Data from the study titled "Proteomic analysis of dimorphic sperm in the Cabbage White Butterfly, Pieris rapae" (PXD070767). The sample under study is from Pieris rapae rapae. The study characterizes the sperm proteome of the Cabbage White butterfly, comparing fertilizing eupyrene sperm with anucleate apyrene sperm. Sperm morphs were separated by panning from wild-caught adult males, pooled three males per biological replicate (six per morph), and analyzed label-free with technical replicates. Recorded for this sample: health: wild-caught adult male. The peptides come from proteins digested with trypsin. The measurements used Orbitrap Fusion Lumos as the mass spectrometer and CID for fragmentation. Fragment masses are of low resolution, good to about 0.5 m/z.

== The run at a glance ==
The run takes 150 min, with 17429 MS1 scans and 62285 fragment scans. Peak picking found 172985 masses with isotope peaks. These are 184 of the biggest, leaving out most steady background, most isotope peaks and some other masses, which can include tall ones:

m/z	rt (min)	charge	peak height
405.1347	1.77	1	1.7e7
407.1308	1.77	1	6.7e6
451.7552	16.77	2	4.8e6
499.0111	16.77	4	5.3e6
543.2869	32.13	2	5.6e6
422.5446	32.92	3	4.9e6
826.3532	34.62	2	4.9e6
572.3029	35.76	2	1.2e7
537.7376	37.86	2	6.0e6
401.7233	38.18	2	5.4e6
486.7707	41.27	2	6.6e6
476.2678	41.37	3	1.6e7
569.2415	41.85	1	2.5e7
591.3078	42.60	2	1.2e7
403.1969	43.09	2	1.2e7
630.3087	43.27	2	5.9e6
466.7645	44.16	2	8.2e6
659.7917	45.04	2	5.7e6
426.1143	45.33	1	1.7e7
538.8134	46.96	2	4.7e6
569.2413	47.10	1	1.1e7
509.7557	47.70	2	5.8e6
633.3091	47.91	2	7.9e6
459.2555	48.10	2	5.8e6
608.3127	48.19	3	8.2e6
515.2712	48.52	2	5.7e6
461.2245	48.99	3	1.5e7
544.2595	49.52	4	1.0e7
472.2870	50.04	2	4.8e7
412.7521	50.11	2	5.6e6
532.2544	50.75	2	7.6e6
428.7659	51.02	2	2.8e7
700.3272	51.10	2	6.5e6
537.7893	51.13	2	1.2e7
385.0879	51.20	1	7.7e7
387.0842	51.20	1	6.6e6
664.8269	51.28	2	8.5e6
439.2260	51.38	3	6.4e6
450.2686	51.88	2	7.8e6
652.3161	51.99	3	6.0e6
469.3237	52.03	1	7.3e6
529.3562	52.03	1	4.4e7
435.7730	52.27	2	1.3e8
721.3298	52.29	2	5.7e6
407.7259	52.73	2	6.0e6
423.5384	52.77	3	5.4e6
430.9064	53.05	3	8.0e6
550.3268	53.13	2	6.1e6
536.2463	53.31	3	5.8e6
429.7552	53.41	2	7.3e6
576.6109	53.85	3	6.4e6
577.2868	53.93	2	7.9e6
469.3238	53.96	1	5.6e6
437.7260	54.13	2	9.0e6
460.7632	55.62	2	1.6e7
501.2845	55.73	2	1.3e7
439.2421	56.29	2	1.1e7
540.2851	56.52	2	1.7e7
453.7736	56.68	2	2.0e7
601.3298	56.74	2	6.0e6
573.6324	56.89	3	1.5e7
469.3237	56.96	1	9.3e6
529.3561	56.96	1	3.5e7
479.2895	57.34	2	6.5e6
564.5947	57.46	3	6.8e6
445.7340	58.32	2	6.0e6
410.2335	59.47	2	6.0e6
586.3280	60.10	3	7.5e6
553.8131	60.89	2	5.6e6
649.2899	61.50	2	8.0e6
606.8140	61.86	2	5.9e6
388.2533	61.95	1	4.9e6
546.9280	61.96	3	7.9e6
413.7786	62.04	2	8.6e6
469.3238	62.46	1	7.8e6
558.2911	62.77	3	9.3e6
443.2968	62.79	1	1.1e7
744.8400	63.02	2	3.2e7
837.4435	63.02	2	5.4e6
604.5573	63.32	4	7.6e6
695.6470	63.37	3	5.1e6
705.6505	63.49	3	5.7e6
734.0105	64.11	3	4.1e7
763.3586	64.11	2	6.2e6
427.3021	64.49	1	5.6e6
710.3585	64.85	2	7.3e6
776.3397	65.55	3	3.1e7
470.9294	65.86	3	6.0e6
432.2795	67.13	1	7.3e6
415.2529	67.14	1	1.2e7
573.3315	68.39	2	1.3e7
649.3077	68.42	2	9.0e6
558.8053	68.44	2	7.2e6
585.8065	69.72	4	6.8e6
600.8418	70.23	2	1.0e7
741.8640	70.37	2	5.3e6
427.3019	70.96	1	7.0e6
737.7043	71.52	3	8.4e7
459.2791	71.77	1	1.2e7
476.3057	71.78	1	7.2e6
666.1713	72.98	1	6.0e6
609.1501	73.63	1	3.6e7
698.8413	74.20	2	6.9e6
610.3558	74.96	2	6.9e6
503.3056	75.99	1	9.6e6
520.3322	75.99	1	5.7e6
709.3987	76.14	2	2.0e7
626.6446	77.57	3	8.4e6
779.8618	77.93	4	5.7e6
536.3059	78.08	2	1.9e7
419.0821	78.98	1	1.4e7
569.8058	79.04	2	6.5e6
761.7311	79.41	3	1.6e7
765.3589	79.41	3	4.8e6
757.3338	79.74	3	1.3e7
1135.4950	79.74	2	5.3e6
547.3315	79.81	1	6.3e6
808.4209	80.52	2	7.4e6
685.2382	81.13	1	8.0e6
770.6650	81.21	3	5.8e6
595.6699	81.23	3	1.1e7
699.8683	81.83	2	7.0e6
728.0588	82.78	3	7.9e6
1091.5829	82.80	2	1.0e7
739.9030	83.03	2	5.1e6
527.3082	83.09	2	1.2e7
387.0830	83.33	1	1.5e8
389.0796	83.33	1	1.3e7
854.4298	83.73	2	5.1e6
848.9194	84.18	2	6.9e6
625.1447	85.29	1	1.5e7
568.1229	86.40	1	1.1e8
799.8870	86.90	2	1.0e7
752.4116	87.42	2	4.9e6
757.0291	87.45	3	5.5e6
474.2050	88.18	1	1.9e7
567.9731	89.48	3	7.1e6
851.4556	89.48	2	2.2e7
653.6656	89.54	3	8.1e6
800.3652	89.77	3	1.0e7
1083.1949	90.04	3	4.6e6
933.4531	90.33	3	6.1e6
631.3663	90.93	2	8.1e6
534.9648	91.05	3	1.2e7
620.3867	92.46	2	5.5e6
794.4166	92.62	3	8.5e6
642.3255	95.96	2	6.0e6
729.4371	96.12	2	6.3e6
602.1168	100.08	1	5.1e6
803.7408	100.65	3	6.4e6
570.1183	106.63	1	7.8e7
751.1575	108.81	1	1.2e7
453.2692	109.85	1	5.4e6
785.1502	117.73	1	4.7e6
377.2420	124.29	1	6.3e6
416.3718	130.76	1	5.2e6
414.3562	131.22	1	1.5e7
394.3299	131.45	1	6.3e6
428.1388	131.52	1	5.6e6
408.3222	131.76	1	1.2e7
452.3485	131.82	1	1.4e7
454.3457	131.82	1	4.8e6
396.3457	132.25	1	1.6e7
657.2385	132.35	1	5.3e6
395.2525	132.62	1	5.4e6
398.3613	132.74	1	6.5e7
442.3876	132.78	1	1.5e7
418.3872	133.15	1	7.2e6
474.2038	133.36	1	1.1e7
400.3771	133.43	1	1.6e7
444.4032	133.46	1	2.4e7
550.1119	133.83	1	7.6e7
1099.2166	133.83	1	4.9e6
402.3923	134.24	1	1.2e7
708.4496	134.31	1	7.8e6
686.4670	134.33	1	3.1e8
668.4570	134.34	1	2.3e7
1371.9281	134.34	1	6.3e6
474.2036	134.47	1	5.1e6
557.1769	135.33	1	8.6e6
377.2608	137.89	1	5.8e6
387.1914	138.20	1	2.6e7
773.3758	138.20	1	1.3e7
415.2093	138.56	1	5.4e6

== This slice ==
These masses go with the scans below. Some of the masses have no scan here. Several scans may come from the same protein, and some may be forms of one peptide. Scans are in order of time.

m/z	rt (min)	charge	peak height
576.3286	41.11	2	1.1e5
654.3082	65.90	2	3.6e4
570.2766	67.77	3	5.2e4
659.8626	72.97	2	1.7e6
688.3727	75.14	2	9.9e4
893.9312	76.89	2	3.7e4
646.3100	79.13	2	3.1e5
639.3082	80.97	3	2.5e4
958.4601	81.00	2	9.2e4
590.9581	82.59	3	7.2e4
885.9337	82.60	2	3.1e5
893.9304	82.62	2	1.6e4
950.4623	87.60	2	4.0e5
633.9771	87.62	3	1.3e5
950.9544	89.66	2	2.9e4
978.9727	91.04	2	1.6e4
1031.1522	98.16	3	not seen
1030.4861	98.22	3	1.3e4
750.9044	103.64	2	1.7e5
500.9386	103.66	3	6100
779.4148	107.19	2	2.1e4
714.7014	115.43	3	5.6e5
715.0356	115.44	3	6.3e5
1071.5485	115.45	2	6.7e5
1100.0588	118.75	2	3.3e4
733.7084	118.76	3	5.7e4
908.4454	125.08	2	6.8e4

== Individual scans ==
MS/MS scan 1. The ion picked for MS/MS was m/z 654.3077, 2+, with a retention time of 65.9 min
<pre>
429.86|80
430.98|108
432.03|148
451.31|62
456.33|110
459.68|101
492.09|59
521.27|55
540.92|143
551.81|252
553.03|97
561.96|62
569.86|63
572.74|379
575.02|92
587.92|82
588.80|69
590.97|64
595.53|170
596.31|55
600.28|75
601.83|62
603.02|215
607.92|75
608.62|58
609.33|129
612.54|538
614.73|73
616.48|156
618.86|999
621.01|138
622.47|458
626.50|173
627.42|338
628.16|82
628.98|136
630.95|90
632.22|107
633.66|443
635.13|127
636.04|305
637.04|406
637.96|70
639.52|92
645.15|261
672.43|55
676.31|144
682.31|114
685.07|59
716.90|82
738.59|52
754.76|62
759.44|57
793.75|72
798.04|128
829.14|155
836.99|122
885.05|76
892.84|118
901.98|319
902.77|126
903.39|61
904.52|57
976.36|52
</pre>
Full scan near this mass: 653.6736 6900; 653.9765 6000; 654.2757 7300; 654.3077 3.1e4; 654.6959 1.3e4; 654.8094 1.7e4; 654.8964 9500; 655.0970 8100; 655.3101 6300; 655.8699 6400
Fragment ions: y6 at 682.31; y8 +M[Oxidation]F at 976.36; y10^2+ +PA at 572.74; a4 at 451.31; p-H2O^2+ at 645.15
Interpretation: YPAM[Oxidation]FSYIGSR
Match confidence: possible, 45%
Could also be: YPAM[Oxidation]FSYLGSR [possible, 45%]
I/L variants: identical fragment masses.
Source protein: Peptidase S1 domain-containing protein (PIBRA_LOCUS4346, A0A9P0TE72, Pieris brassicae)

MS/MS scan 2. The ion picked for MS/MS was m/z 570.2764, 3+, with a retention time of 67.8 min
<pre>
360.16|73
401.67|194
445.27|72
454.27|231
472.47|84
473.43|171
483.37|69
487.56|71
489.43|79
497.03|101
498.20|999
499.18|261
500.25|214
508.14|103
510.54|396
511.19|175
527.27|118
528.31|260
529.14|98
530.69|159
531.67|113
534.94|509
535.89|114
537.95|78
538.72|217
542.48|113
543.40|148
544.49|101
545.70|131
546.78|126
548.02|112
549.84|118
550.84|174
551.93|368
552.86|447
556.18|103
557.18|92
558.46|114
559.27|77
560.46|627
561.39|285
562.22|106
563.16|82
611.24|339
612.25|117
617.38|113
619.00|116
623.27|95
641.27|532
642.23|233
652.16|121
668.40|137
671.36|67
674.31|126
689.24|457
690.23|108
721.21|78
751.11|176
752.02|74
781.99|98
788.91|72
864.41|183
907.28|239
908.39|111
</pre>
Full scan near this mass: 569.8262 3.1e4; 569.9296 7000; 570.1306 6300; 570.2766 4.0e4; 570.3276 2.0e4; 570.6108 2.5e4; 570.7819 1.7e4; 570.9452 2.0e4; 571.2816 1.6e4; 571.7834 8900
Fragment ions: y3 +NVK at 360.16; y4 +I at 473.43; y5 +S at 560.46; y6 +E at 689.24; y7^2+ +I at 401.67; b6 at 721.21; b8 +GE at 907.28; b8^2+ at 454.27; b9^2+ +I at 510.54; b11^2+ +ES at 619.00; b14^2+ +INV at 781.99; y6-H2O at 671.36; b8-H2O^2+ at 445.27; y5 13C at 561.39; y6 13C at 690.23; b8 13C at 908.39
Interpretation: DHFSAYGEIESINVK
Match confidence: confident, 99%
Source protein: RRM domain-containing protein (PIBRA_LOCUS1218, A0A9P0X0B5, Pieris brassicae)

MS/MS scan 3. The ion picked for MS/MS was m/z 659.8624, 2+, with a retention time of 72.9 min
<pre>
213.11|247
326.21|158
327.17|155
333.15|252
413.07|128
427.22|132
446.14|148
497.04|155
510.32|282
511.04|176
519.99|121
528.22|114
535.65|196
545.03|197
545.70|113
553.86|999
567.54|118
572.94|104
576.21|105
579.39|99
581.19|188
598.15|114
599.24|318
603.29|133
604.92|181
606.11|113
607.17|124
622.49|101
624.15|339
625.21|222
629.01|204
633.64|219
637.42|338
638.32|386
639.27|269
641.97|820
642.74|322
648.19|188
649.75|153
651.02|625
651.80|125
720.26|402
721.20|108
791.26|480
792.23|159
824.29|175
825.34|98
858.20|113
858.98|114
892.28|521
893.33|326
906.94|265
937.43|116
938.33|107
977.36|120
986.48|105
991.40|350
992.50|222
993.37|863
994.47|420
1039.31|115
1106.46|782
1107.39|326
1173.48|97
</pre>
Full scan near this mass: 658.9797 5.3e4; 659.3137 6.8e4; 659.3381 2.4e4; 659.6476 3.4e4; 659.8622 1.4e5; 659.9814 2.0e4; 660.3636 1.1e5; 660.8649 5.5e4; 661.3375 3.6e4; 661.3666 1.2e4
Fragment ions: y2 +WK at 333.15; y3 +I at 446.14; y5 +NC[Carbamidomethyl] at 720.26; y6 +A at 791.26; y7 +T at 892.28; y8 +T at 993.37; y9 +I at 1106.46; y9^2+ at 553.86; y10^2+ +V at 603.29; b2 +IV at 213.11; b3 +I at 326.21; b4 +T at 427.22; b5 +T at 528.22; b6 +A at 599.24; b9 +NC[Carbamidomethyl]I at 986.48; b5-H2O at 510.32; b6-H2O at 581.19; p-H2O^2+ at 651.02; y5 13C at 721.20; y6 13C at 792.23; y7 13C at 893.33; y8 13C at 994.47; y9 13C at 1107.39
Interpretation: IVITTANC[Carbamidomethyl]IWK
Match confidence: possible, 50%
Could also be: LVITTANC[Carbamidomethyl]IWK [possible, 50%]
I/L variants: identical fragment masses.
Source protein: Peptidase S1 domain-containing protein (PIBRA_LOCUS4346, A0A9P0TE72, Pieris brassicae)

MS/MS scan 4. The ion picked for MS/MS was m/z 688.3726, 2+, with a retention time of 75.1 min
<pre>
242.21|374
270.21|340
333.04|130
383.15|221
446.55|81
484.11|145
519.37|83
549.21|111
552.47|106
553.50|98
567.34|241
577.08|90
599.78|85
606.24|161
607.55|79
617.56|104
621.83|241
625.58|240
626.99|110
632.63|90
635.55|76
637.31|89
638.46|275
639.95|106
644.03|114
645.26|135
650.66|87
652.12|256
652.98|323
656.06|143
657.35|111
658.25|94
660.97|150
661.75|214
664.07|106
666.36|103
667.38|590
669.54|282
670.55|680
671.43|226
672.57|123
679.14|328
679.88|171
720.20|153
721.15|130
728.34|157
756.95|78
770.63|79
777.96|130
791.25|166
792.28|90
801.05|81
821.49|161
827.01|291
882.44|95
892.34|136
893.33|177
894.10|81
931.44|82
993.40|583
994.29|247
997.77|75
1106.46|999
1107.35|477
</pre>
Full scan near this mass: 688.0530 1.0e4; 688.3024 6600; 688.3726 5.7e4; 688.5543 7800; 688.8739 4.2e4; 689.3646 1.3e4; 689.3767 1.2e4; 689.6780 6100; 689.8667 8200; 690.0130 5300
Fragment ions: y2 +WK at 333.04; y4 +C[Carbamidomethyl]I at 606.24; y5 +N at 720.20; y6 +A at 791.25; y7 +T at 892.34; y8 +T at 993.40; y9 +I at 1106.46; b2 +[Carbamidomethyl]-IV at 270.21; b3 +I at 383.15; b4 +T at 484.11; b5-H2O at 567.34; a2 at 242.21; p-H2O^2+ at 679.14; y6 13C at 792.28; y8 13C at 994.29; y9 13C at 1107.35
Interpretation: [Carbamidomethyl]-IVITTANC[Carbamidomethyl]IWK
Match confidence: unlikely, 35%
Could also be: [Carbamidomethyl]-LVITTANC[Carbamidomethyl]IWK [unlikely, 35%]
I/L variants: identical fragment masses.
Source protein: Peptidase S1 domain-containing protein (PIBRA_LOCUS4346, A0A9P0TE72, Pieris brassicae), if the peptide is right

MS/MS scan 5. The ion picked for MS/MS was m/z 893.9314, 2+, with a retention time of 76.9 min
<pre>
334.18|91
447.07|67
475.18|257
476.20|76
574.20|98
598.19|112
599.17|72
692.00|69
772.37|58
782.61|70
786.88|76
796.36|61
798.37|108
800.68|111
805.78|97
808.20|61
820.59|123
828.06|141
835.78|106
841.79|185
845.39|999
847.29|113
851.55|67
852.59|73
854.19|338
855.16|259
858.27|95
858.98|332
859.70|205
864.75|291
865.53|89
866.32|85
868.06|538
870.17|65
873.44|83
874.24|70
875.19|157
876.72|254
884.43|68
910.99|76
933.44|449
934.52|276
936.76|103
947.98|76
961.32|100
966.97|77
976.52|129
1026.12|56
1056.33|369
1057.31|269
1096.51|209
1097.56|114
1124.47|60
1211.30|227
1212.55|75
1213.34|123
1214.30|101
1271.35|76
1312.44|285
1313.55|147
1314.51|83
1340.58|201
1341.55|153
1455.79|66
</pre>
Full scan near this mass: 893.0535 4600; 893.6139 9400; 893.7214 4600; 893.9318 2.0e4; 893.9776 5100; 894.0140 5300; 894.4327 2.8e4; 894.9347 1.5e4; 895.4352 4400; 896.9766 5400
Fragment ions: y4 at 475.18; y5 +V at 574.20; y8 +PYV at 933.44; y9 +Y at 1096.51; y11 +ED at 1340.58; b4 at 447.07; b7 +EDY at 854.19; b10 +PYV at 1213.34; b11 +V at 1312.44; y4 13C at 476.20; y8 13C at 934.52; y9 13C at 1097.56; b10 13C at 1214.30; b11 13C at 1313.55; y11 13C at 1341.55
Interpretation: DAM[Oxidation]IEDYPYVVSIQK
Match confidence: confident, 99%
Source protein: Peptidase S1 domain-containing protein (PIBRA_LOCUS4346, A0A9P0TE72, Pieris brassicae)

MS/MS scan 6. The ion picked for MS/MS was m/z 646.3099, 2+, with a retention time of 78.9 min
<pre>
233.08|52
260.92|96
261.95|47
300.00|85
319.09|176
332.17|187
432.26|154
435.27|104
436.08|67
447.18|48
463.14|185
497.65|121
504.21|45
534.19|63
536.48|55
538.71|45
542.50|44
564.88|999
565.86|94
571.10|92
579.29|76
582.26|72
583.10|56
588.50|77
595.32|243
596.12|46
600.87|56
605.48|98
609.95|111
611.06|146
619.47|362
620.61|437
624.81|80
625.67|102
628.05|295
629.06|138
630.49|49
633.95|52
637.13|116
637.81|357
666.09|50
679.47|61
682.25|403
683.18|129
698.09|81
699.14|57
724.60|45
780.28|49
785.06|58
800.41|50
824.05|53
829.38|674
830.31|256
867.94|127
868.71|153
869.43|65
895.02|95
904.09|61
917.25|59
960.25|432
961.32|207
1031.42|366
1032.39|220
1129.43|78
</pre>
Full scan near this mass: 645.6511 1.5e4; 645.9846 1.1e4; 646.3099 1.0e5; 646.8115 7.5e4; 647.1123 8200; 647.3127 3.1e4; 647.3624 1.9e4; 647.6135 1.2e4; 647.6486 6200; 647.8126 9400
Fragment ions: y3 +GSR at 319.09; y4 +I at 432.26; y5 +Y at 595.32; y6 +S at 682.25; y7 +F at 829.38; y8 +M at 960.25; y9 +A at 1031.42; y10^2+ +P at 564.88; b2 +YP at 260.92; b3 +A at 332.17; b4 +M at 463.14; a2 at 233.08; a4 at 435.27; a5 at 582.26; p-H2O^2+ at 637.13; y6 13C at 683.18; y7 13C at 830.31; y8 13C at 961.32; y9 13C at 1032.39
Interpretation: YPAMFSYIGSR
Match confidence: possible, 50%
Could also be: YPAMFSYLGSR [possible, 50%]
I/L variants: identical fragment masses.
Source protein: Peptidase S1 domain-containing protein (PIBRA_LOCUS4346, A0A9P0TE72, Pieris brassicae)

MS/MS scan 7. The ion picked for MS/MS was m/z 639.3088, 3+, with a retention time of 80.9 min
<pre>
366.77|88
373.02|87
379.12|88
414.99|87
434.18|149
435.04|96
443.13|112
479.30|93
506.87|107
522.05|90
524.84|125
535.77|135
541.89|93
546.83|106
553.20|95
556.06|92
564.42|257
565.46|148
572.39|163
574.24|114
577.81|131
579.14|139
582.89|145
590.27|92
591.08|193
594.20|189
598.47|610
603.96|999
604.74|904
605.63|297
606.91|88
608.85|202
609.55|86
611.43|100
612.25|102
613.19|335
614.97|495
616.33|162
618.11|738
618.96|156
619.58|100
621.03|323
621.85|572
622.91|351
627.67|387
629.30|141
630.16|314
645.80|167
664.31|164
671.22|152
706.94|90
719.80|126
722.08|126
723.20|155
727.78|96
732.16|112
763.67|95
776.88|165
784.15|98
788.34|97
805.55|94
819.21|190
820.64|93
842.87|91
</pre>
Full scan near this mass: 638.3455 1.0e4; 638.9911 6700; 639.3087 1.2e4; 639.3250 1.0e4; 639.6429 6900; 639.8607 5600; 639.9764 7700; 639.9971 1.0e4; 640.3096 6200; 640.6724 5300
Fragment ions: y3 +M[Oxidation]GR at 379.12; y5 +SQ at 594.20; y9^2+ at 564.42; y12^2+ +SNN at 722.08; b15^2+ at 842.87
Interpretation: FGVAVSNNFIC[Carbamidomethyl]LSQM[Oxidation]GR
Match confidence: probable, 90%
Source protein: Peptidase S1 domain-containing protein (PIBRA_LOCUS4346, A0A9P0TE72, Pieris brassicae)

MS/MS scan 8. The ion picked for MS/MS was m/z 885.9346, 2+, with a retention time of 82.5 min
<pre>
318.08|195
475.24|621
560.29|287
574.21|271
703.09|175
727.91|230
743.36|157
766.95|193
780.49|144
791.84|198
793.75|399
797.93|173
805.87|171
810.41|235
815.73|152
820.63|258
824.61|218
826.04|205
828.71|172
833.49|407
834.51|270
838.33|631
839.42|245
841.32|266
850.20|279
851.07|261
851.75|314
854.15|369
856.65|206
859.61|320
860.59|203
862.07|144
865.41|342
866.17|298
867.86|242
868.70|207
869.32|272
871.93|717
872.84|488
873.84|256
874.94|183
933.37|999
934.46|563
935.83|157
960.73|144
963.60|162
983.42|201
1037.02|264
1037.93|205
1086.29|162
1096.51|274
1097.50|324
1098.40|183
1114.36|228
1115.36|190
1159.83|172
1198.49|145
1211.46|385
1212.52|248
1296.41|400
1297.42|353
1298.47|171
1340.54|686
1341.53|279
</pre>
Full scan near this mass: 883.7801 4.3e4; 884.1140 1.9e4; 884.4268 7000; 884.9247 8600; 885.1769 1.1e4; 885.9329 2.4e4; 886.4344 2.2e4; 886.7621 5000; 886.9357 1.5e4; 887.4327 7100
Compared with scan 5, the neutral mass is about 15.99 Da lighter. The peaks in common include that scan's y4, y5, y8, y9 and y11. Shifted by that mass: scan 5's b7 to 838.33, b11 to 1296.41.
Fragment ions: y4 at 475.24; y5 +V at 574.21; y8 +PYV at 933.37; y9 +Y at 1096.51; y10 +D at 1211.46; y11 +E at 1340.54; b3 +DAM at 318.08; b7 at 838.33; b11 at 1296.41; b7 13C at 839.42; y8 13C at 934.46; y10 13C at 1212.52; b11 13C at 1297.42; y11 13C at 1341.53
Interpretation: DAMIEDYPYVVSIQK
Match confidence: confident, 99%
Source protein: Peptidase S1 domain-containing protein (PIBRA_LOCUS4346, A0A9P0TE72, Pieris brassicae)

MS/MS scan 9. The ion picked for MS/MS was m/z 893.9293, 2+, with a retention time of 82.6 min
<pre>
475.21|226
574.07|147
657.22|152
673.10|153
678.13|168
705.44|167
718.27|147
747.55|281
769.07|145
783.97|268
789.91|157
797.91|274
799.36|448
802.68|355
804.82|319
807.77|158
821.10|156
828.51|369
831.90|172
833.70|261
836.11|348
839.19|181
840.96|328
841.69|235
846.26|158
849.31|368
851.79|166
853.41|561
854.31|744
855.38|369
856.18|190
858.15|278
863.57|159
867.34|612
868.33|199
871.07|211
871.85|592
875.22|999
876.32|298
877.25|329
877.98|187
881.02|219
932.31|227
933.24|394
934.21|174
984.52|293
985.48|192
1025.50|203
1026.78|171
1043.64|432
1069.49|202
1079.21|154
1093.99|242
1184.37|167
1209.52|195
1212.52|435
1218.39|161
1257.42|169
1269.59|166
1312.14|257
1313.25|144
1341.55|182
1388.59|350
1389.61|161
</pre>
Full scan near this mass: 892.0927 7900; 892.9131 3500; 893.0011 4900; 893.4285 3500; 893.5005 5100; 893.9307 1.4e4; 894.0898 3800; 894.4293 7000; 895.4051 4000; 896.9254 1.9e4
The same precursor as scan 5, but 6 min later. The peaks in common include scan 5's b7, y4, y5 and y8.
Fragment ions: y4 at 475.21; y5 +V at 574.07; y8 +PYV at 933.24; b7 at 854.31; y6 or b6-H2O at 673.10; y7 or y14^2+ at 836.11; b7 13C at 855.38; y8 13C at 934.21
Interpretation: DAM[Oxidation]IEDYPYVVSIQK
Match confidence: probable, 90%
Source protein: Peptidase S1 domain-containing protein (PIBRA_LOCUS4346, A0A9P0TE72, Pieris brassicae)

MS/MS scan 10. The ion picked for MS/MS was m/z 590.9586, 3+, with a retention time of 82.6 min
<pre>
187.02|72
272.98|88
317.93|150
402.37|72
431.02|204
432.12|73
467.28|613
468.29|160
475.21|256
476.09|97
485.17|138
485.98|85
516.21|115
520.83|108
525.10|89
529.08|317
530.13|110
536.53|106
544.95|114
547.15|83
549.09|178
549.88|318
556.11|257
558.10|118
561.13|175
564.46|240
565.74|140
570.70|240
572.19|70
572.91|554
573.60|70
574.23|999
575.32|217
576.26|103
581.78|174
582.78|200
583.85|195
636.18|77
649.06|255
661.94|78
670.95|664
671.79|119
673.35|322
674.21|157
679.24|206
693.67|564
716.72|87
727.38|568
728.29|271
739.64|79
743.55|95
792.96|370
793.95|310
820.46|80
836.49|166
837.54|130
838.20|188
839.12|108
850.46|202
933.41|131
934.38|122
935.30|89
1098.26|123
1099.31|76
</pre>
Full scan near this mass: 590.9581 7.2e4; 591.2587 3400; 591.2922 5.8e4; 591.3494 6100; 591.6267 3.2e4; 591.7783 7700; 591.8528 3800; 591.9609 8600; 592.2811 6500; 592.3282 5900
Same neutral mass as scan 8, at another charge and at about the same time. The peaks in common include that scan's b3, b7, y4, y5 and y8.
Fragment ions: y4 at 475.21; y5 +V at 574.23; y6 +V at 673.35; y7 +Y at 836.49; y8 +P at 933.41; y8^2+ at 467.28; y11^2+ +EDY at 670.95; y12^2+ +I at 727.38; y13^2+ +M at 792.96; b2 +DA at 187.02; b3 +M at 317.93; b4 +I at 431.02; b7 +EDY at 838.20; b9 +PY at 1098.26; b9^2+ at 549.88; y11-H2O^2+ at 661.94; b13-H2O^2+ at 739.64; b4 13C at 432.12; y4 13C at 476.09; y5 13C at 575.32; y6 13C at 674.21; b7 13C at 839.12; b9 13C at 1099.31
Interpretation: DAMIEDYPYVVSIQK
Match confidence: confident, 99%
Source protein: Peptidase S1 domain-containing protein (PIBRA_LOCUS4346, A0A9P0TE72, Pieris brassicae)

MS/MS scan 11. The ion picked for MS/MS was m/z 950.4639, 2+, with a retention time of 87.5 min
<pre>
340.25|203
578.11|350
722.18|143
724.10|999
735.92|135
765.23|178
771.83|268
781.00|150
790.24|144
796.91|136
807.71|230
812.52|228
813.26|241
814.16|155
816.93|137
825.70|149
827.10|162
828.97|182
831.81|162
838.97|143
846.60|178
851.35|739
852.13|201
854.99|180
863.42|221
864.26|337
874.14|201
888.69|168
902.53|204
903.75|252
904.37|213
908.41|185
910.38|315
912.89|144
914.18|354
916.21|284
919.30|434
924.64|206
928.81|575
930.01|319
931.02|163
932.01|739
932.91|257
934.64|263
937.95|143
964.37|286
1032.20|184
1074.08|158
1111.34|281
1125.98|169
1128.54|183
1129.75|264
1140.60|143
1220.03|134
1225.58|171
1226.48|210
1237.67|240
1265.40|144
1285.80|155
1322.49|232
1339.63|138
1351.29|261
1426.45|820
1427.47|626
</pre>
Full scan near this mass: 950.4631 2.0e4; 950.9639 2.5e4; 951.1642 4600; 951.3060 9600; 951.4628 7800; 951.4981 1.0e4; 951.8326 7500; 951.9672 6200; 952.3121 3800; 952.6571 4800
Fragment ions: y5 at 578.11; y7 +C[Carbamidomethyl]L at 851.35; y8 +I at 964.37; y9 +F at 1111.34; y10 +N at 1225.58; y11 +N at 1339.63; y12 +S at 1426.45; b12 at 1322.49; b9-NH3 at 919.30; y12 13C at 1427.47
Interpretation: FGVAVSNNFIC[Carbamidomethyl]LSQMGR
Match confidence: probable, 90%
Source protein: Peptidase S1 domain-containing protein (PIBRA_LOCUS4346, A0A9P0TE72, Pieris brassicae)

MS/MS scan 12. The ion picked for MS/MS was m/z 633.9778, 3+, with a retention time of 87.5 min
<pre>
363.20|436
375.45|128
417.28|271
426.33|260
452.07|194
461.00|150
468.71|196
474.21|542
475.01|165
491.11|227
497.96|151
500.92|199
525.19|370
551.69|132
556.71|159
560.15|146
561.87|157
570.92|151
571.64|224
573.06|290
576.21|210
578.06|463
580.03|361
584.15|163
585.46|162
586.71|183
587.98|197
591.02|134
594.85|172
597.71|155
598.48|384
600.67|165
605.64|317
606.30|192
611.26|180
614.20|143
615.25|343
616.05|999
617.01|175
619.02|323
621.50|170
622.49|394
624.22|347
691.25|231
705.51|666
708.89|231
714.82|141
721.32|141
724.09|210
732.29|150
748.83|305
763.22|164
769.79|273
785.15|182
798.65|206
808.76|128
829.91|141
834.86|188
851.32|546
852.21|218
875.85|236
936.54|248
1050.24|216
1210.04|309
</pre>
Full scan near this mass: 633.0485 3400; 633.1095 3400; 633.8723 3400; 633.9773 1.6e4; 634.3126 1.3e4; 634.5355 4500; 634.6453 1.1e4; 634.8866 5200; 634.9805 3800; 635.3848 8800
Relative to scan 7, the neutral mass is about 15.99 Da lighter. Shifted by that mass, divided by the ion's charge: scan 7's b15^2+ to 834.86, y3 to 363.20, y5 to 578.06, y9^2+ to 556.71.
Fragment ions: y3 +MGR at 363.20; y4 +Q at 491.11; y5 +S at 578.06; y6 +L at 691.25; y7 +C[Carbamidomethyl] at 851.32; y7^2+ at 426.33; y9^2+ +FI at 556.71; y13^2+ at 763.22; b5 at 474.21; b9 at 936.54; b9^2+ at 468.71; b10^2+ +I at 525.19; b11^2+ +C[Carbamidomethyl] at 605.64; b13^2+ +LS at 705.51; b15^2+ +QM at 834.86; y5-H2O at 560.15; y7 13C at 852.21
Interpretation: FGVAVSNNFIC[Carbamidomethyl]LSQMGR
Match confidence: confident, 99%
Source protein: Peptidase S1 domain-containing protein (PIBRA_LOCUS4346, A0A9P0TE72, Pieris brassicae)

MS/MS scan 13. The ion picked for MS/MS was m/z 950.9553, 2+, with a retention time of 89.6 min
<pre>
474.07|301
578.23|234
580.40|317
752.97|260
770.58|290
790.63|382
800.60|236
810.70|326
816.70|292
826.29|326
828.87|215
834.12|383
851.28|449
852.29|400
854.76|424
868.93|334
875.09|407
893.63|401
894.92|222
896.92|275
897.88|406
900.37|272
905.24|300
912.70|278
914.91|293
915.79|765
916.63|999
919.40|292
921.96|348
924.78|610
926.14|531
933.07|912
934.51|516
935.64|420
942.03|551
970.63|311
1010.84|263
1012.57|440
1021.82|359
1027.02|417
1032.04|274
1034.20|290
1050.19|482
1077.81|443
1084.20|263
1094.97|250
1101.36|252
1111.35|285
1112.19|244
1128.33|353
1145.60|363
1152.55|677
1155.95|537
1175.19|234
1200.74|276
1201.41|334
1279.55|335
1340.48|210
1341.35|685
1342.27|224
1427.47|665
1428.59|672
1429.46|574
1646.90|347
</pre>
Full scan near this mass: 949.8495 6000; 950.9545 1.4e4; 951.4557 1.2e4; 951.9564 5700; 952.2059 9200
Fragment ions: y5 at 578.23; y7 +C[Carbamidomethyl]L at 851.28; y9 +FI at 1111.35; y11 +NN[Deamidated] at 1340.48; y12 +S at 1427.47; b5 at 474.07; b9-H2O at 919.40; p-H2O^2+ at 942.03; y9 13C at 1112.19; y12 13C at 1428.59
Interpretation: FGVAVSNN[Deamidated]FIC[Carbamidomethyl]LSQMGR
Match confidence: possible, 40%
Could also be: FGVAVSN[Deamidated]NFIC[Carbamidomethyl]LSQMGR [unlikely, 10%]
The fragments leave the site open.
Source protein: Peptidase S1 domain-containing protein (PIBRA_LOCUS4346, A0A9P0TE72, Pieris brassicae), if the peptide is right

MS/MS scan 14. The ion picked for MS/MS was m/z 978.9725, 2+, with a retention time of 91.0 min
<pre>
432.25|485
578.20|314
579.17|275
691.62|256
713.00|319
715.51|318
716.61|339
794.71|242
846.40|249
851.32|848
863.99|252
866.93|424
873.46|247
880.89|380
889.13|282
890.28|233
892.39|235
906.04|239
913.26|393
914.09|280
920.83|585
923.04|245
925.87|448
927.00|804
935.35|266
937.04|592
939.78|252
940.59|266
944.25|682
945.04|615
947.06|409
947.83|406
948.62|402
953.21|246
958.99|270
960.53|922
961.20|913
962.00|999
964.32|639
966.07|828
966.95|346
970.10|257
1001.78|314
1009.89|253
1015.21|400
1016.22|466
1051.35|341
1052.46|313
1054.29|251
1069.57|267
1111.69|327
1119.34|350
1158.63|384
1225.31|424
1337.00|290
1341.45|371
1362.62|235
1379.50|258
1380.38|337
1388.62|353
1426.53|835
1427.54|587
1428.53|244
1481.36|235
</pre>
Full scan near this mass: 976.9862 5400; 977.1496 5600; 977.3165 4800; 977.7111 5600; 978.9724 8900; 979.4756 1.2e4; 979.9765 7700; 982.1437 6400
Relative to scan 11, this peptide measures about 57.02 Da heavier. The peaks in common include scan 11's y5, y7, y8, y10 and y12. Shifted by that mass: scan 11's b12 to 1379.50.
Fragment ions: y5 at 578.20; y7 +C[Carbamidomethyl]L at 851.32; y8 +I at 964.32; y10 +NF at 1225.31; y12 +SN at 1426.53; b4 at 432.25; b8 at 846.40; b12 at 1379.50; b12-NH3 at 1362.62; p-H2O^2+ at 970.10; y12 13C at 1427.54
Interpretation: [Carbamidomethyl]-FGVAVSNNFIC[Carbamidomethyl]LSQMGR
Match confidence: likely, 70%
Source protein: Peptidase S1 domain-containing protein (PIBRA_LOCUS4346, A0A9P0TE72, Pieris brassicae), if the peptide is right

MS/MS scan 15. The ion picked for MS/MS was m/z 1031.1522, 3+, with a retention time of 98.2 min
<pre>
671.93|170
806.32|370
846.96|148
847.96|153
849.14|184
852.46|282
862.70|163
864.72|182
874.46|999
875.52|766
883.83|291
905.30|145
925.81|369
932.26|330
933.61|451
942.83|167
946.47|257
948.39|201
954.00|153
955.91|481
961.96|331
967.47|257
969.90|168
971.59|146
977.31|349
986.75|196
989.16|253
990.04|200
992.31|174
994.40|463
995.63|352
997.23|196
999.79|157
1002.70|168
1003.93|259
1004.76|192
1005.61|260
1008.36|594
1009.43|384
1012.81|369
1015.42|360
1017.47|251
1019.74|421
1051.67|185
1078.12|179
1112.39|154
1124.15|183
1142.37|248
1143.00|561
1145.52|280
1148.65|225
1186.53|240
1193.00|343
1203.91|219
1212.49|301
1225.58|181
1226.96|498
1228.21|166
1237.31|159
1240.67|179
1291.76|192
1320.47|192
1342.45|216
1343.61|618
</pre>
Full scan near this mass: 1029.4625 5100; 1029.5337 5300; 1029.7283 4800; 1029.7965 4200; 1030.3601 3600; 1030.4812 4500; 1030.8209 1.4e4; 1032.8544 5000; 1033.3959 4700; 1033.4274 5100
Fragment ions: y7 at 806.32; y8 +V at 905.30; y15^2+ at 874.46; y16^2+ +Y at 955.91; y21^2+ at 1226.96; b12^2+ at 671.93; b20^2+ at 1143.00; b21^2+ +T at 1193.00; y10-NH3 at 1145.52
Interpretation: THAVDLPNIAM[Oxidation]YPPFEDAWVTSWGAER selected as M+2
Match confidence: likely, 70%
Source protein: a variant or close relative of Peptidase S1 domain-containing protein (PIBRA_LOCUS4346, A0A9P0TE72, Pieris brassicae), if the peptide is right

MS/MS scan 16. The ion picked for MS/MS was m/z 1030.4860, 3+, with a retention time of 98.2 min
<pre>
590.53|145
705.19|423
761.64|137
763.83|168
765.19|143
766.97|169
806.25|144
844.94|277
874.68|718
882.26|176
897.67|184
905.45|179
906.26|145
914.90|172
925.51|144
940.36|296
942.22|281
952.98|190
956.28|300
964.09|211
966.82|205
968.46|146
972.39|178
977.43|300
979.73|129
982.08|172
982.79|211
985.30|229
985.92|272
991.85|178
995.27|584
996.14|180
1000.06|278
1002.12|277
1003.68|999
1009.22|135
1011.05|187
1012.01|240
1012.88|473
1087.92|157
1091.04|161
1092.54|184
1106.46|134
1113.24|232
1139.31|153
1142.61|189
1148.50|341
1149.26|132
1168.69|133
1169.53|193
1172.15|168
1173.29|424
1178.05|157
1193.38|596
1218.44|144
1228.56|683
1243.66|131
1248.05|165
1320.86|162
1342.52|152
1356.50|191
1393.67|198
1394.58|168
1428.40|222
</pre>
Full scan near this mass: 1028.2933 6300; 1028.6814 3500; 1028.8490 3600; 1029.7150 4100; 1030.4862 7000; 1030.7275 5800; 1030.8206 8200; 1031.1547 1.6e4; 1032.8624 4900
Fragment ions: y6 at 705.19; y7 +T at 806.25; y8 +V at 905.45; y15^2+ at 874.68; y16^2+ +Y at 956.28; b11^2+ at 590.53; b12 +Y at 1342.52; b18^2+ at 1000.06; b20^2+ +WV at 1142.61; b21^2+ +T at 1193.38; b25^2+ at 1393.67
Interpretation: THAVDLPNIAM[Oxidation]YPPFEDAWVTSWGAER
Match confidence: probable, 85%
Source protein: a variant or close relative of Peptidase S1 domain-containing protein (PIBRA_LOCUS4346, A0A9P0TE72, Pieris brassicae)

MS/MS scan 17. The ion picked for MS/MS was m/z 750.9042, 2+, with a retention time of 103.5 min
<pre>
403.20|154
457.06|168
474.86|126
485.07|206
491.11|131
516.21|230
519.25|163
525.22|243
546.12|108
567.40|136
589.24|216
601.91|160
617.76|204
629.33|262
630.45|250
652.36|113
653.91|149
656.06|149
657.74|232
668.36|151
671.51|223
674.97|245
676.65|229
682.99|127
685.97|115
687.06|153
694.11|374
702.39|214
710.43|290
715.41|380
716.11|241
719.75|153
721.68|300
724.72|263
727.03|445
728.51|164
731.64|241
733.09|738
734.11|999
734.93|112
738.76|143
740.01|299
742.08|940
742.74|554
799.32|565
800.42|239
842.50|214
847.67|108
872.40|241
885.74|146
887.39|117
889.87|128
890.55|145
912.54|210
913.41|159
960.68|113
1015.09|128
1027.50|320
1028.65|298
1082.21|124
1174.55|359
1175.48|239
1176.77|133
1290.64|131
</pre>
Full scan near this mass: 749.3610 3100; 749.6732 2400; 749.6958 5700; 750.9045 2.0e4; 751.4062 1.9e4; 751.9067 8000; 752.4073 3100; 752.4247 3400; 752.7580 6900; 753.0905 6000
Fragment ions: y3 +LDR at 403.20; y4 +L at 516.21; y5 +L at 629.33; y7 +GL at 799.32; y8 +I at 912.54; y9 +D at 1027.50; y10 +F at 1174.55; y12^2+ +PD at 694.11; b5 at 589.24; b6 +I at 702.39; b8 +GL at 872.40; b4-NH3 at 457.06; p-H2O^2+ at 742.08; y7 13C at 800.42; y10 13C at 1175.48
Interpretation: NPDFDIGLLLLDR
Match confidence: confident, 99%
Source protein: Peptidase S1 domain-containing protein (PIBRA_LOCUS4346, A0A9P0TE72, Pieris brassicae)

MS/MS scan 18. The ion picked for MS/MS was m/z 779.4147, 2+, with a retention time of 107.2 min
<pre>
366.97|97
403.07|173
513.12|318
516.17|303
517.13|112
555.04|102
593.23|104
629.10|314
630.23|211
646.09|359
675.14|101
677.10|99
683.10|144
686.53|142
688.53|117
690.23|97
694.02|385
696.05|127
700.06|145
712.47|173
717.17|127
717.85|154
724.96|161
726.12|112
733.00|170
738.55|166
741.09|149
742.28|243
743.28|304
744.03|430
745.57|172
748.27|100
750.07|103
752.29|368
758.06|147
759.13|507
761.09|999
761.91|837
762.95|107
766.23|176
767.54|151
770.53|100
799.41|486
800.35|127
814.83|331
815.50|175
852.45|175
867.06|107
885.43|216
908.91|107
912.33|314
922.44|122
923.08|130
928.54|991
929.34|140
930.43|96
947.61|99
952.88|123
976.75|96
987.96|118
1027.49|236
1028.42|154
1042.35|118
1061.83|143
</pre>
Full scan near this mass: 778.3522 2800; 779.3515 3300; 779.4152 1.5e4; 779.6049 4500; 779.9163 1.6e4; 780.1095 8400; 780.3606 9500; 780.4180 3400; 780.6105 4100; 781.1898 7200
Compared with scan 17, the neutral mass is about 57.02 Da heavier. Shared peaks include that scan's y3, y4, y7, y8, y9 and y12^2+. Moved by the same mass: that scan's b5 to 646.09, b6 to 759.13.
Fragment ions: y3 +LDR at 403.07; y4 +L at 516.17; y6 +LL at 742.28; y7 +G at 799.41; y8 +I at 912.33; y9 +D at 1027.49; y12^2+ +PDF at 694.02; b5 at 646.09; b6 +I at 759.13; b9 +GLL at 1042.35; b3-NH3 at 366.97; b4-H2O at 513.12; b6-H2O at 741.09; y5 or b5-NH3 at 629.10; p-H2O^2+ at 770.53; y4 13C at 517.13; y7 13C at 800.35; y9 13C at 1028.42
Interpretation: [Carbamidomethyl]-NPDFDIGLLLLDR
Match confidence: probable, 85%
Source protein: Peptidase S1 domain-containing protein (PIBRA_LOCUS4346, A0A9P0TE72, Pieris brassicae)

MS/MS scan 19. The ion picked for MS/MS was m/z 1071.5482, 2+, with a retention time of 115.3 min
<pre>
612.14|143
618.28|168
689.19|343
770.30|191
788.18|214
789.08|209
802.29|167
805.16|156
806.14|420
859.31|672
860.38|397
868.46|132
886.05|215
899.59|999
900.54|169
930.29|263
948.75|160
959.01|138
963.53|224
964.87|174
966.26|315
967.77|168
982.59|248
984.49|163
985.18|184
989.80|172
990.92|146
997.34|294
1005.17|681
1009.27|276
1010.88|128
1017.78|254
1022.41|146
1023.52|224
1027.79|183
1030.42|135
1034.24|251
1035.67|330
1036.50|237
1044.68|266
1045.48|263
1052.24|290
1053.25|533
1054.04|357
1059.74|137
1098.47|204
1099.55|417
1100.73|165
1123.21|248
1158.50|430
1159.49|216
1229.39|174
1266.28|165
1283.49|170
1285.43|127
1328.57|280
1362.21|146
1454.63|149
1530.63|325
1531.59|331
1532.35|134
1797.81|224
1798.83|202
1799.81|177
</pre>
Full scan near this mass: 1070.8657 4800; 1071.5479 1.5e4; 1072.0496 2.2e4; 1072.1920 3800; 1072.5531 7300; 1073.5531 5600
Fragment ions: y5 at 618.28; y6 +A at 689.19; y7 +L at 802.29; y8 +G at 859.31; y10 +LW at 1158.50; y12 +GI at 1328.57; y14 +SD at 1530.63; y17 +PAV at 1797.81; y17^2+ at 899.59; y19^2+ +GA at 963.53; b7 at 612.14; b13 at 1283.49; b11-H2O at 966.26; y8 13C at 860.38; y10 13C at 1159.49; y14 13C at 1531.59; y17 13C at 1798.83
Interpretation: DTGAPAVSDGILWGLASWGLR
Match confidence: confident, 99%
Source protein: Peptidase S1 domain-containing protein (PIBRA_LOCUS4346, A0A9P0TE72, Pieris brassicae)

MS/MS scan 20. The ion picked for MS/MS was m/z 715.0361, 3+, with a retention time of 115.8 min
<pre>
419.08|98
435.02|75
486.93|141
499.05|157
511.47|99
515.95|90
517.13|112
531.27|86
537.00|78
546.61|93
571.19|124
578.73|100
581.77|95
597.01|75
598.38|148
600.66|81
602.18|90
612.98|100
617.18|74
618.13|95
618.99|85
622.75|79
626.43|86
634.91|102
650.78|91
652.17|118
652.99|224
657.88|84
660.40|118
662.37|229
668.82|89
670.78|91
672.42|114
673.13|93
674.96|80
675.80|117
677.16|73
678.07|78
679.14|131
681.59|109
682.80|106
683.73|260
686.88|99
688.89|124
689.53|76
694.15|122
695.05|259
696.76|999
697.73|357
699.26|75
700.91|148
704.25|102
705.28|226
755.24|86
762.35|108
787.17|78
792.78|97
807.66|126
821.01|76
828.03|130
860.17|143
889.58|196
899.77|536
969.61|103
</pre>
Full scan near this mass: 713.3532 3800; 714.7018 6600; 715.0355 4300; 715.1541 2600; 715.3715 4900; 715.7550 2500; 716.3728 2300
Fragment ions: y4 at 531.27; y6 +AS at 689.53; b8 at 699.26; b14^2+ at 670.78; y17^2+ or b18^2+ at 899.77
Interpretation: DTGAPAVSDGILWGLASWGLR selected as M+1
Match confidence: possible, 45%
Source protein: Peptidase S1 domain-containing protein (PIBRA_LOCUS4346, A0A9P0TE72, Pieris brassicae), if the peptide is right

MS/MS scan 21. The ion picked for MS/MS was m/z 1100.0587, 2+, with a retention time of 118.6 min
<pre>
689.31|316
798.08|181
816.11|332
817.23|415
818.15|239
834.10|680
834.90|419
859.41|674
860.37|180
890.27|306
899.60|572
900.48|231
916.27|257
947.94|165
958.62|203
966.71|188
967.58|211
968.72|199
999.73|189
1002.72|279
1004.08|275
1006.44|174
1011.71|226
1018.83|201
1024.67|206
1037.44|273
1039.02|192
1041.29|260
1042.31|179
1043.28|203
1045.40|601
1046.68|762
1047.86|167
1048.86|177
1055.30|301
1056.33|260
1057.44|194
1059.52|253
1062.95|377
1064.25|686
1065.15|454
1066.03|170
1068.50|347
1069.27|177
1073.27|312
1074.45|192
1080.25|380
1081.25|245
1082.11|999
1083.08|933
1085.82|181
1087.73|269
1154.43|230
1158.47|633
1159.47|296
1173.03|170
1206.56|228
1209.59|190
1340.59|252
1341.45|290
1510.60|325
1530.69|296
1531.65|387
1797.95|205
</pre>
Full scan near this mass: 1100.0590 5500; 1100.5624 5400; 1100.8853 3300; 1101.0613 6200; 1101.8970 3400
Fragment ions: y6 at 689.31; y8 +GL at 859.41; y9 +W at 1045.40; y10 +L at 1158.47; y14 at 1530.69; y17 +PAV at 1797.95; y17^2+ at 899.60; b11 at 1041.29; b12 +L at 1154.43; b13 +W at 1340.59; b15 +GL at 1510.60; y8 13C at 860.37; b11 13C at 1042.31; y10 13C at 1159.47
Interpretation: [Carbamidomethyl]-DTGAPAVSDGILWGLASWGLR
Match confidence: possible, 40%
Source protein: Peptidase S1 domain-containing protein (PIBRA_LOCUS4346, A0A9P0TE72, Pieris brassicae), if the peptide is right

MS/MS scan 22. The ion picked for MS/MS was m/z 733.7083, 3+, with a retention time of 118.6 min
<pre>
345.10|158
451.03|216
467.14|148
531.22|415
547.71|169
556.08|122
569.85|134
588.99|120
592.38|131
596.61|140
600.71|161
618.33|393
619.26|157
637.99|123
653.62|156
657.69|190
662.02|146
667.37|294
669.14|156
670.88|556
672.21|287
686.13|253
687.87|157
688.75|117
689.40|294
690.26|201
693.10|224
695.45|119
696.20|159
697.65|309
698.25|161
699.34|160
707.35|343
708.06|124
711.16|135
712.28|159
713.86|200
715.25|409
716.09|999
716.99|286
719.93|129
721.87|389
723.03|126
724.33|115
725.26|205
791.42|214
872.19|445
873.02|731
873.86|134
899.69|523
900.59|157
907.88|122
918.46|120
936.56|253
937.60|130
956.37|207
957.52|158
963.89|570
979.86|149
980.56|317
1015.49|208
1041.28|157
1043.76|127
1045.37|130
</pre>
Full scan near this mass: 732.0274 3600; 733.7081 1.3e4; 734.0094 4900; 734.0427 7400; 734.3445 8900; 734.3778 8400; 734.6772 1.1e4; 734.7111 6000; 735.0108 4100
Relative to scan 19, this peptide measures about 57.02 Da heavier. Shared peaks include that scan's y5, y6, y17^2+ and y19^2+.
Fragment ions: y3 +GLR at 345.10; y4 +W at 531.22; y5 +S at 618.33; y6 +A at 689.40; y9 +WGL at 1045.37; y17^2+ at 899.69; y19^2+ +GA at 963.89; b13^2+ at 670.88; b16^2+ +GLA at 791.42; b19^2+ +SWG at 956.37; y5 13C at 619.26
Interpretation: [Carbamidomethyl]-DTGAPAVSDGILWGLASWGLR
Match confidence: likely, 70%
Source protein: Peptidase S1 domain-containing protein (PIBRA_LOCUS4346, A0A9P0TE72, Pieris brassicae), if the peptide is right

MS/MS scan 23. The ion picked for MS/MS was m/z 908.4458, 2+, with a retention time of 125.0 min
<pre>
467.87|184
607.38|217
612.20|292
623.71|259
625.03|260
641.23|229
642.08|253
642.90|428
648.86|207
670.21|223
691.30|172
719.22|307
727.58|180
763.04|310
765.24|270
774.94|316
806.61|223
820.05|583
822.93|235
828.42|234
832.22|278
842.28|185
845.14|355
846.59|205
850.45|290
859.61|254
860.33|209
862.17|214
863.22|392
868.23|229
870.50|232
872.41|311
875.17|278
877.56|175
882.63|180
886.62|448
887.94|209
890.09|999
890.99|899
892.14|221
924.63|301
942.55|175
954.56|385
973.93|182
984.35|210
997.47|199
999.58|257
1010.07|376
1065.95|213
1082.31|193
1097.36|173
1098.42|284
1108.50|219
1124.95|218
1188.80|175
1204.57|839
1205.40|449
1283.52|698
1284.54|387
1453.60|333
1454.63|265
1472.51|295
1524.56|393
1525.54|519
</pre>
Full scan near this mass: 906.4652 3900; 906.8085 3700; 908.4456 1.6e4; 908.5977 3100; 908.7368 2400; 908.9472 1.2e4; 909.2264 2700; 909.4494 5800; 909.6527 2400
Fragment ions: y6 at 719.22; y7 +L at 832.22; y11 at 1204.57; b7 at 612.20; b11 at 984.35; b12 +L at 1097.36; b13 +W at 1283.52; b15 +GL at 1453.60; b16 +A at 1524.56; y11 13C at 1205.40; b13 13C at 1284.54; b15 13C at 1454.63
Interpretation: DTGAPAVSDGILWGLASW
Match confidence: possible, 40%
Source protein: Peptidase S1 domain-containing protein (PIBRA_LOCUS4346, A0A9P0TE72, Pieris brassicae), if the peptide is right

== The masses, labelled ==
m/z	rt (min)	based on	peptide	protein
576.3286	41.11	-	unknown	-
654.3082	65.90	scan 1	YPAM[Oxidation]FSYIGSR (I or L uncertain)	Peptidase S1 domain-containing protein (A0A9P0TE72)
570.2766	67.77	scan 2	DHFSAYGEIESINVK	RRM domain-containing protein (A0A9P0X0B5)
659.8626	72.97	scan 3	IVITTANC[Carbamidomethyl]IWK (I or L uncertain)	Peptidase S1 domain-containing protein (A0A9P0TE72)
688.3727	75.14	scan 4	[Carbamidomethyl]-IVITTANC[Carbamidomethyl]IWK (only a guess)	Peptidase S1 domain-containing protein (A0A9P0TE72), if the peptide is right
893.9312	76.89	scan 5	DAM[Oxidation]IEDYPYVVSIQK	Peptidase S1 domain-containing protein (A0A9P0TE72)
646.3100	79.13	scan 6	YPAMFSYIGSR (I or L uncertain)	Peptidase S1 domain-containing protein (A0A9P0TE72)
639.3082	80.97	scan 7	FGVAVSNNFIC[Carbamidomethyl]LSQM[Oxidation]GR	Peptidase S1 domain-containing protein (A0A9P0TE72)
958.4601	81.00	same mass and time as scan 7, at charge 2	FGVAVSNNFIC[Carbamidomethyl]LSQM[Oxidation]GR	Peptidase S1 domain-containing protein (A0A9P0TE72)
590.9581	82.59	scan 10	DAMIEDYPYVVSIQK	Peptidase S1 domain-containing protein (A0A9P0TE72)
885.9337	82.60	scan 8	DAMIEDYPYVVSIQK	Peptidase S1 domain-containing protein (A0A9P0TE72)
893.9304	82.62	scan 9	DAM[Oxidation]IEDYPYVVSIQK	Peptidase S1 domain-containing protein (A0A9P0TE72)
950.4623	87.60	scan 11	FGVAVSNNFIC[Carbamidomethyl]LSQMGR	Peptidase S1 domain-containing protein (A0A9P0TE72)
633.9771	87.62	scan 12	FGVAVSNNFIC[Carbamidomethyl]LSQMGR	Peptidase S1 domain-containing protein (A0A9P0TE72)
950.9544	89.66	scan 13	FGVAVSNN[Deamidated]FIC[Carbamidomethyl]LSQMGR (only a guess)	Peptidase S1 domain-containing protein (A0A9P0TE72), if the peptide is right
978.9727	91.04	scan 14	[Carbamidomethyl]-FGVAVSNNFIC[Carbamidomethyl]LSQMGR (uncertain)	Peptidase S1 domain-containing protein (A0A9P0TE72), if the peptide is right
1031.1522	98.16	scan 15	THAVDLPNIAM[Oxidation]YPPFEDAWVTSWGAER selected as M+2 (uncertain)	a variant or close relative of Peptidase S1 domain-containing protein (A0A9P0TE72), if the peptide is right
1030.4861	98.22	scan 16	THAVDLPNIAM[Oxidation]YPPFEDAWVTSWGAER	a variant or close relative of Peptidase S1 domain-containing protein (A0A9P0TE72)
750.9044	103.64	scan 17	NPDFDIGLLLLDR	Peptidase S1 domain-containing protein (A0A9P0TE72)
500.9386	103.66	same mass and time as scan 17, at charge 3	NPDFDIGLLLLDR	Peptidase S1 domain-containing protein (A0A9P0TE72)
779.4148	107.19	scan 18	[Carbamidomethyl]-NPDFDIGLLLLDR	Peptidase S1 domain-containing protein (A0A9P0TE72)
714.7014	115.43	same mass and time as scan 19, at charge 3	DTGAPAVSDGILWGLASWGLR	Peptidase S1 domain-containing protein (A0A9P0TE72)
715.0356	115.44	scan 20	DTGAPAVSDGILWGLASWGLR selected as M+1 (only a guess)	Peptidase S1 domain-containing protein (A0A9P0TE72), if the peptide is right
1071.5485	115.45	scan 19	DTGAPAVSDGILWGLASWGLR	Peptidase S1 domain-containing protein (A0A9P0TE72)
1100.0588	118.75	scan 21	[Carbamidomethyl]-DTGAPAVSDGILWGLASWGLR (only a guess)	Peptidase S1 domain-containing protein (A0A9P0TE72), if the peptide is right
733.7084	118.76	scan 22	[Carbamidomethyl]-DTGAPAVSDGILWGLASWGLR (uncertain)	Peptidase S1 domain-containing protein (A0A9P0TE72), if the peptide is right
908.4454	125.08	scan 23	DTGAPAVSDGILWGLASW (only a guess)	Peptidase S1 domain-containing protein (A0A9P0TE72), if the peptide is right

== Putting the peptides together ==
- Scans 1, 3, 5, 6, 7, 8, 9, 10, 11, 12, 16, 17, 18 and 19: 7 peptides of Peptidase S1 domain-containing protein (PIBRA_LOCUS4346, A0A9P0TE72, Pieris brassicae) or of its close relatives. Scans 4, 13, 14, 15, 20, 21, 22 and 23 may belong here too.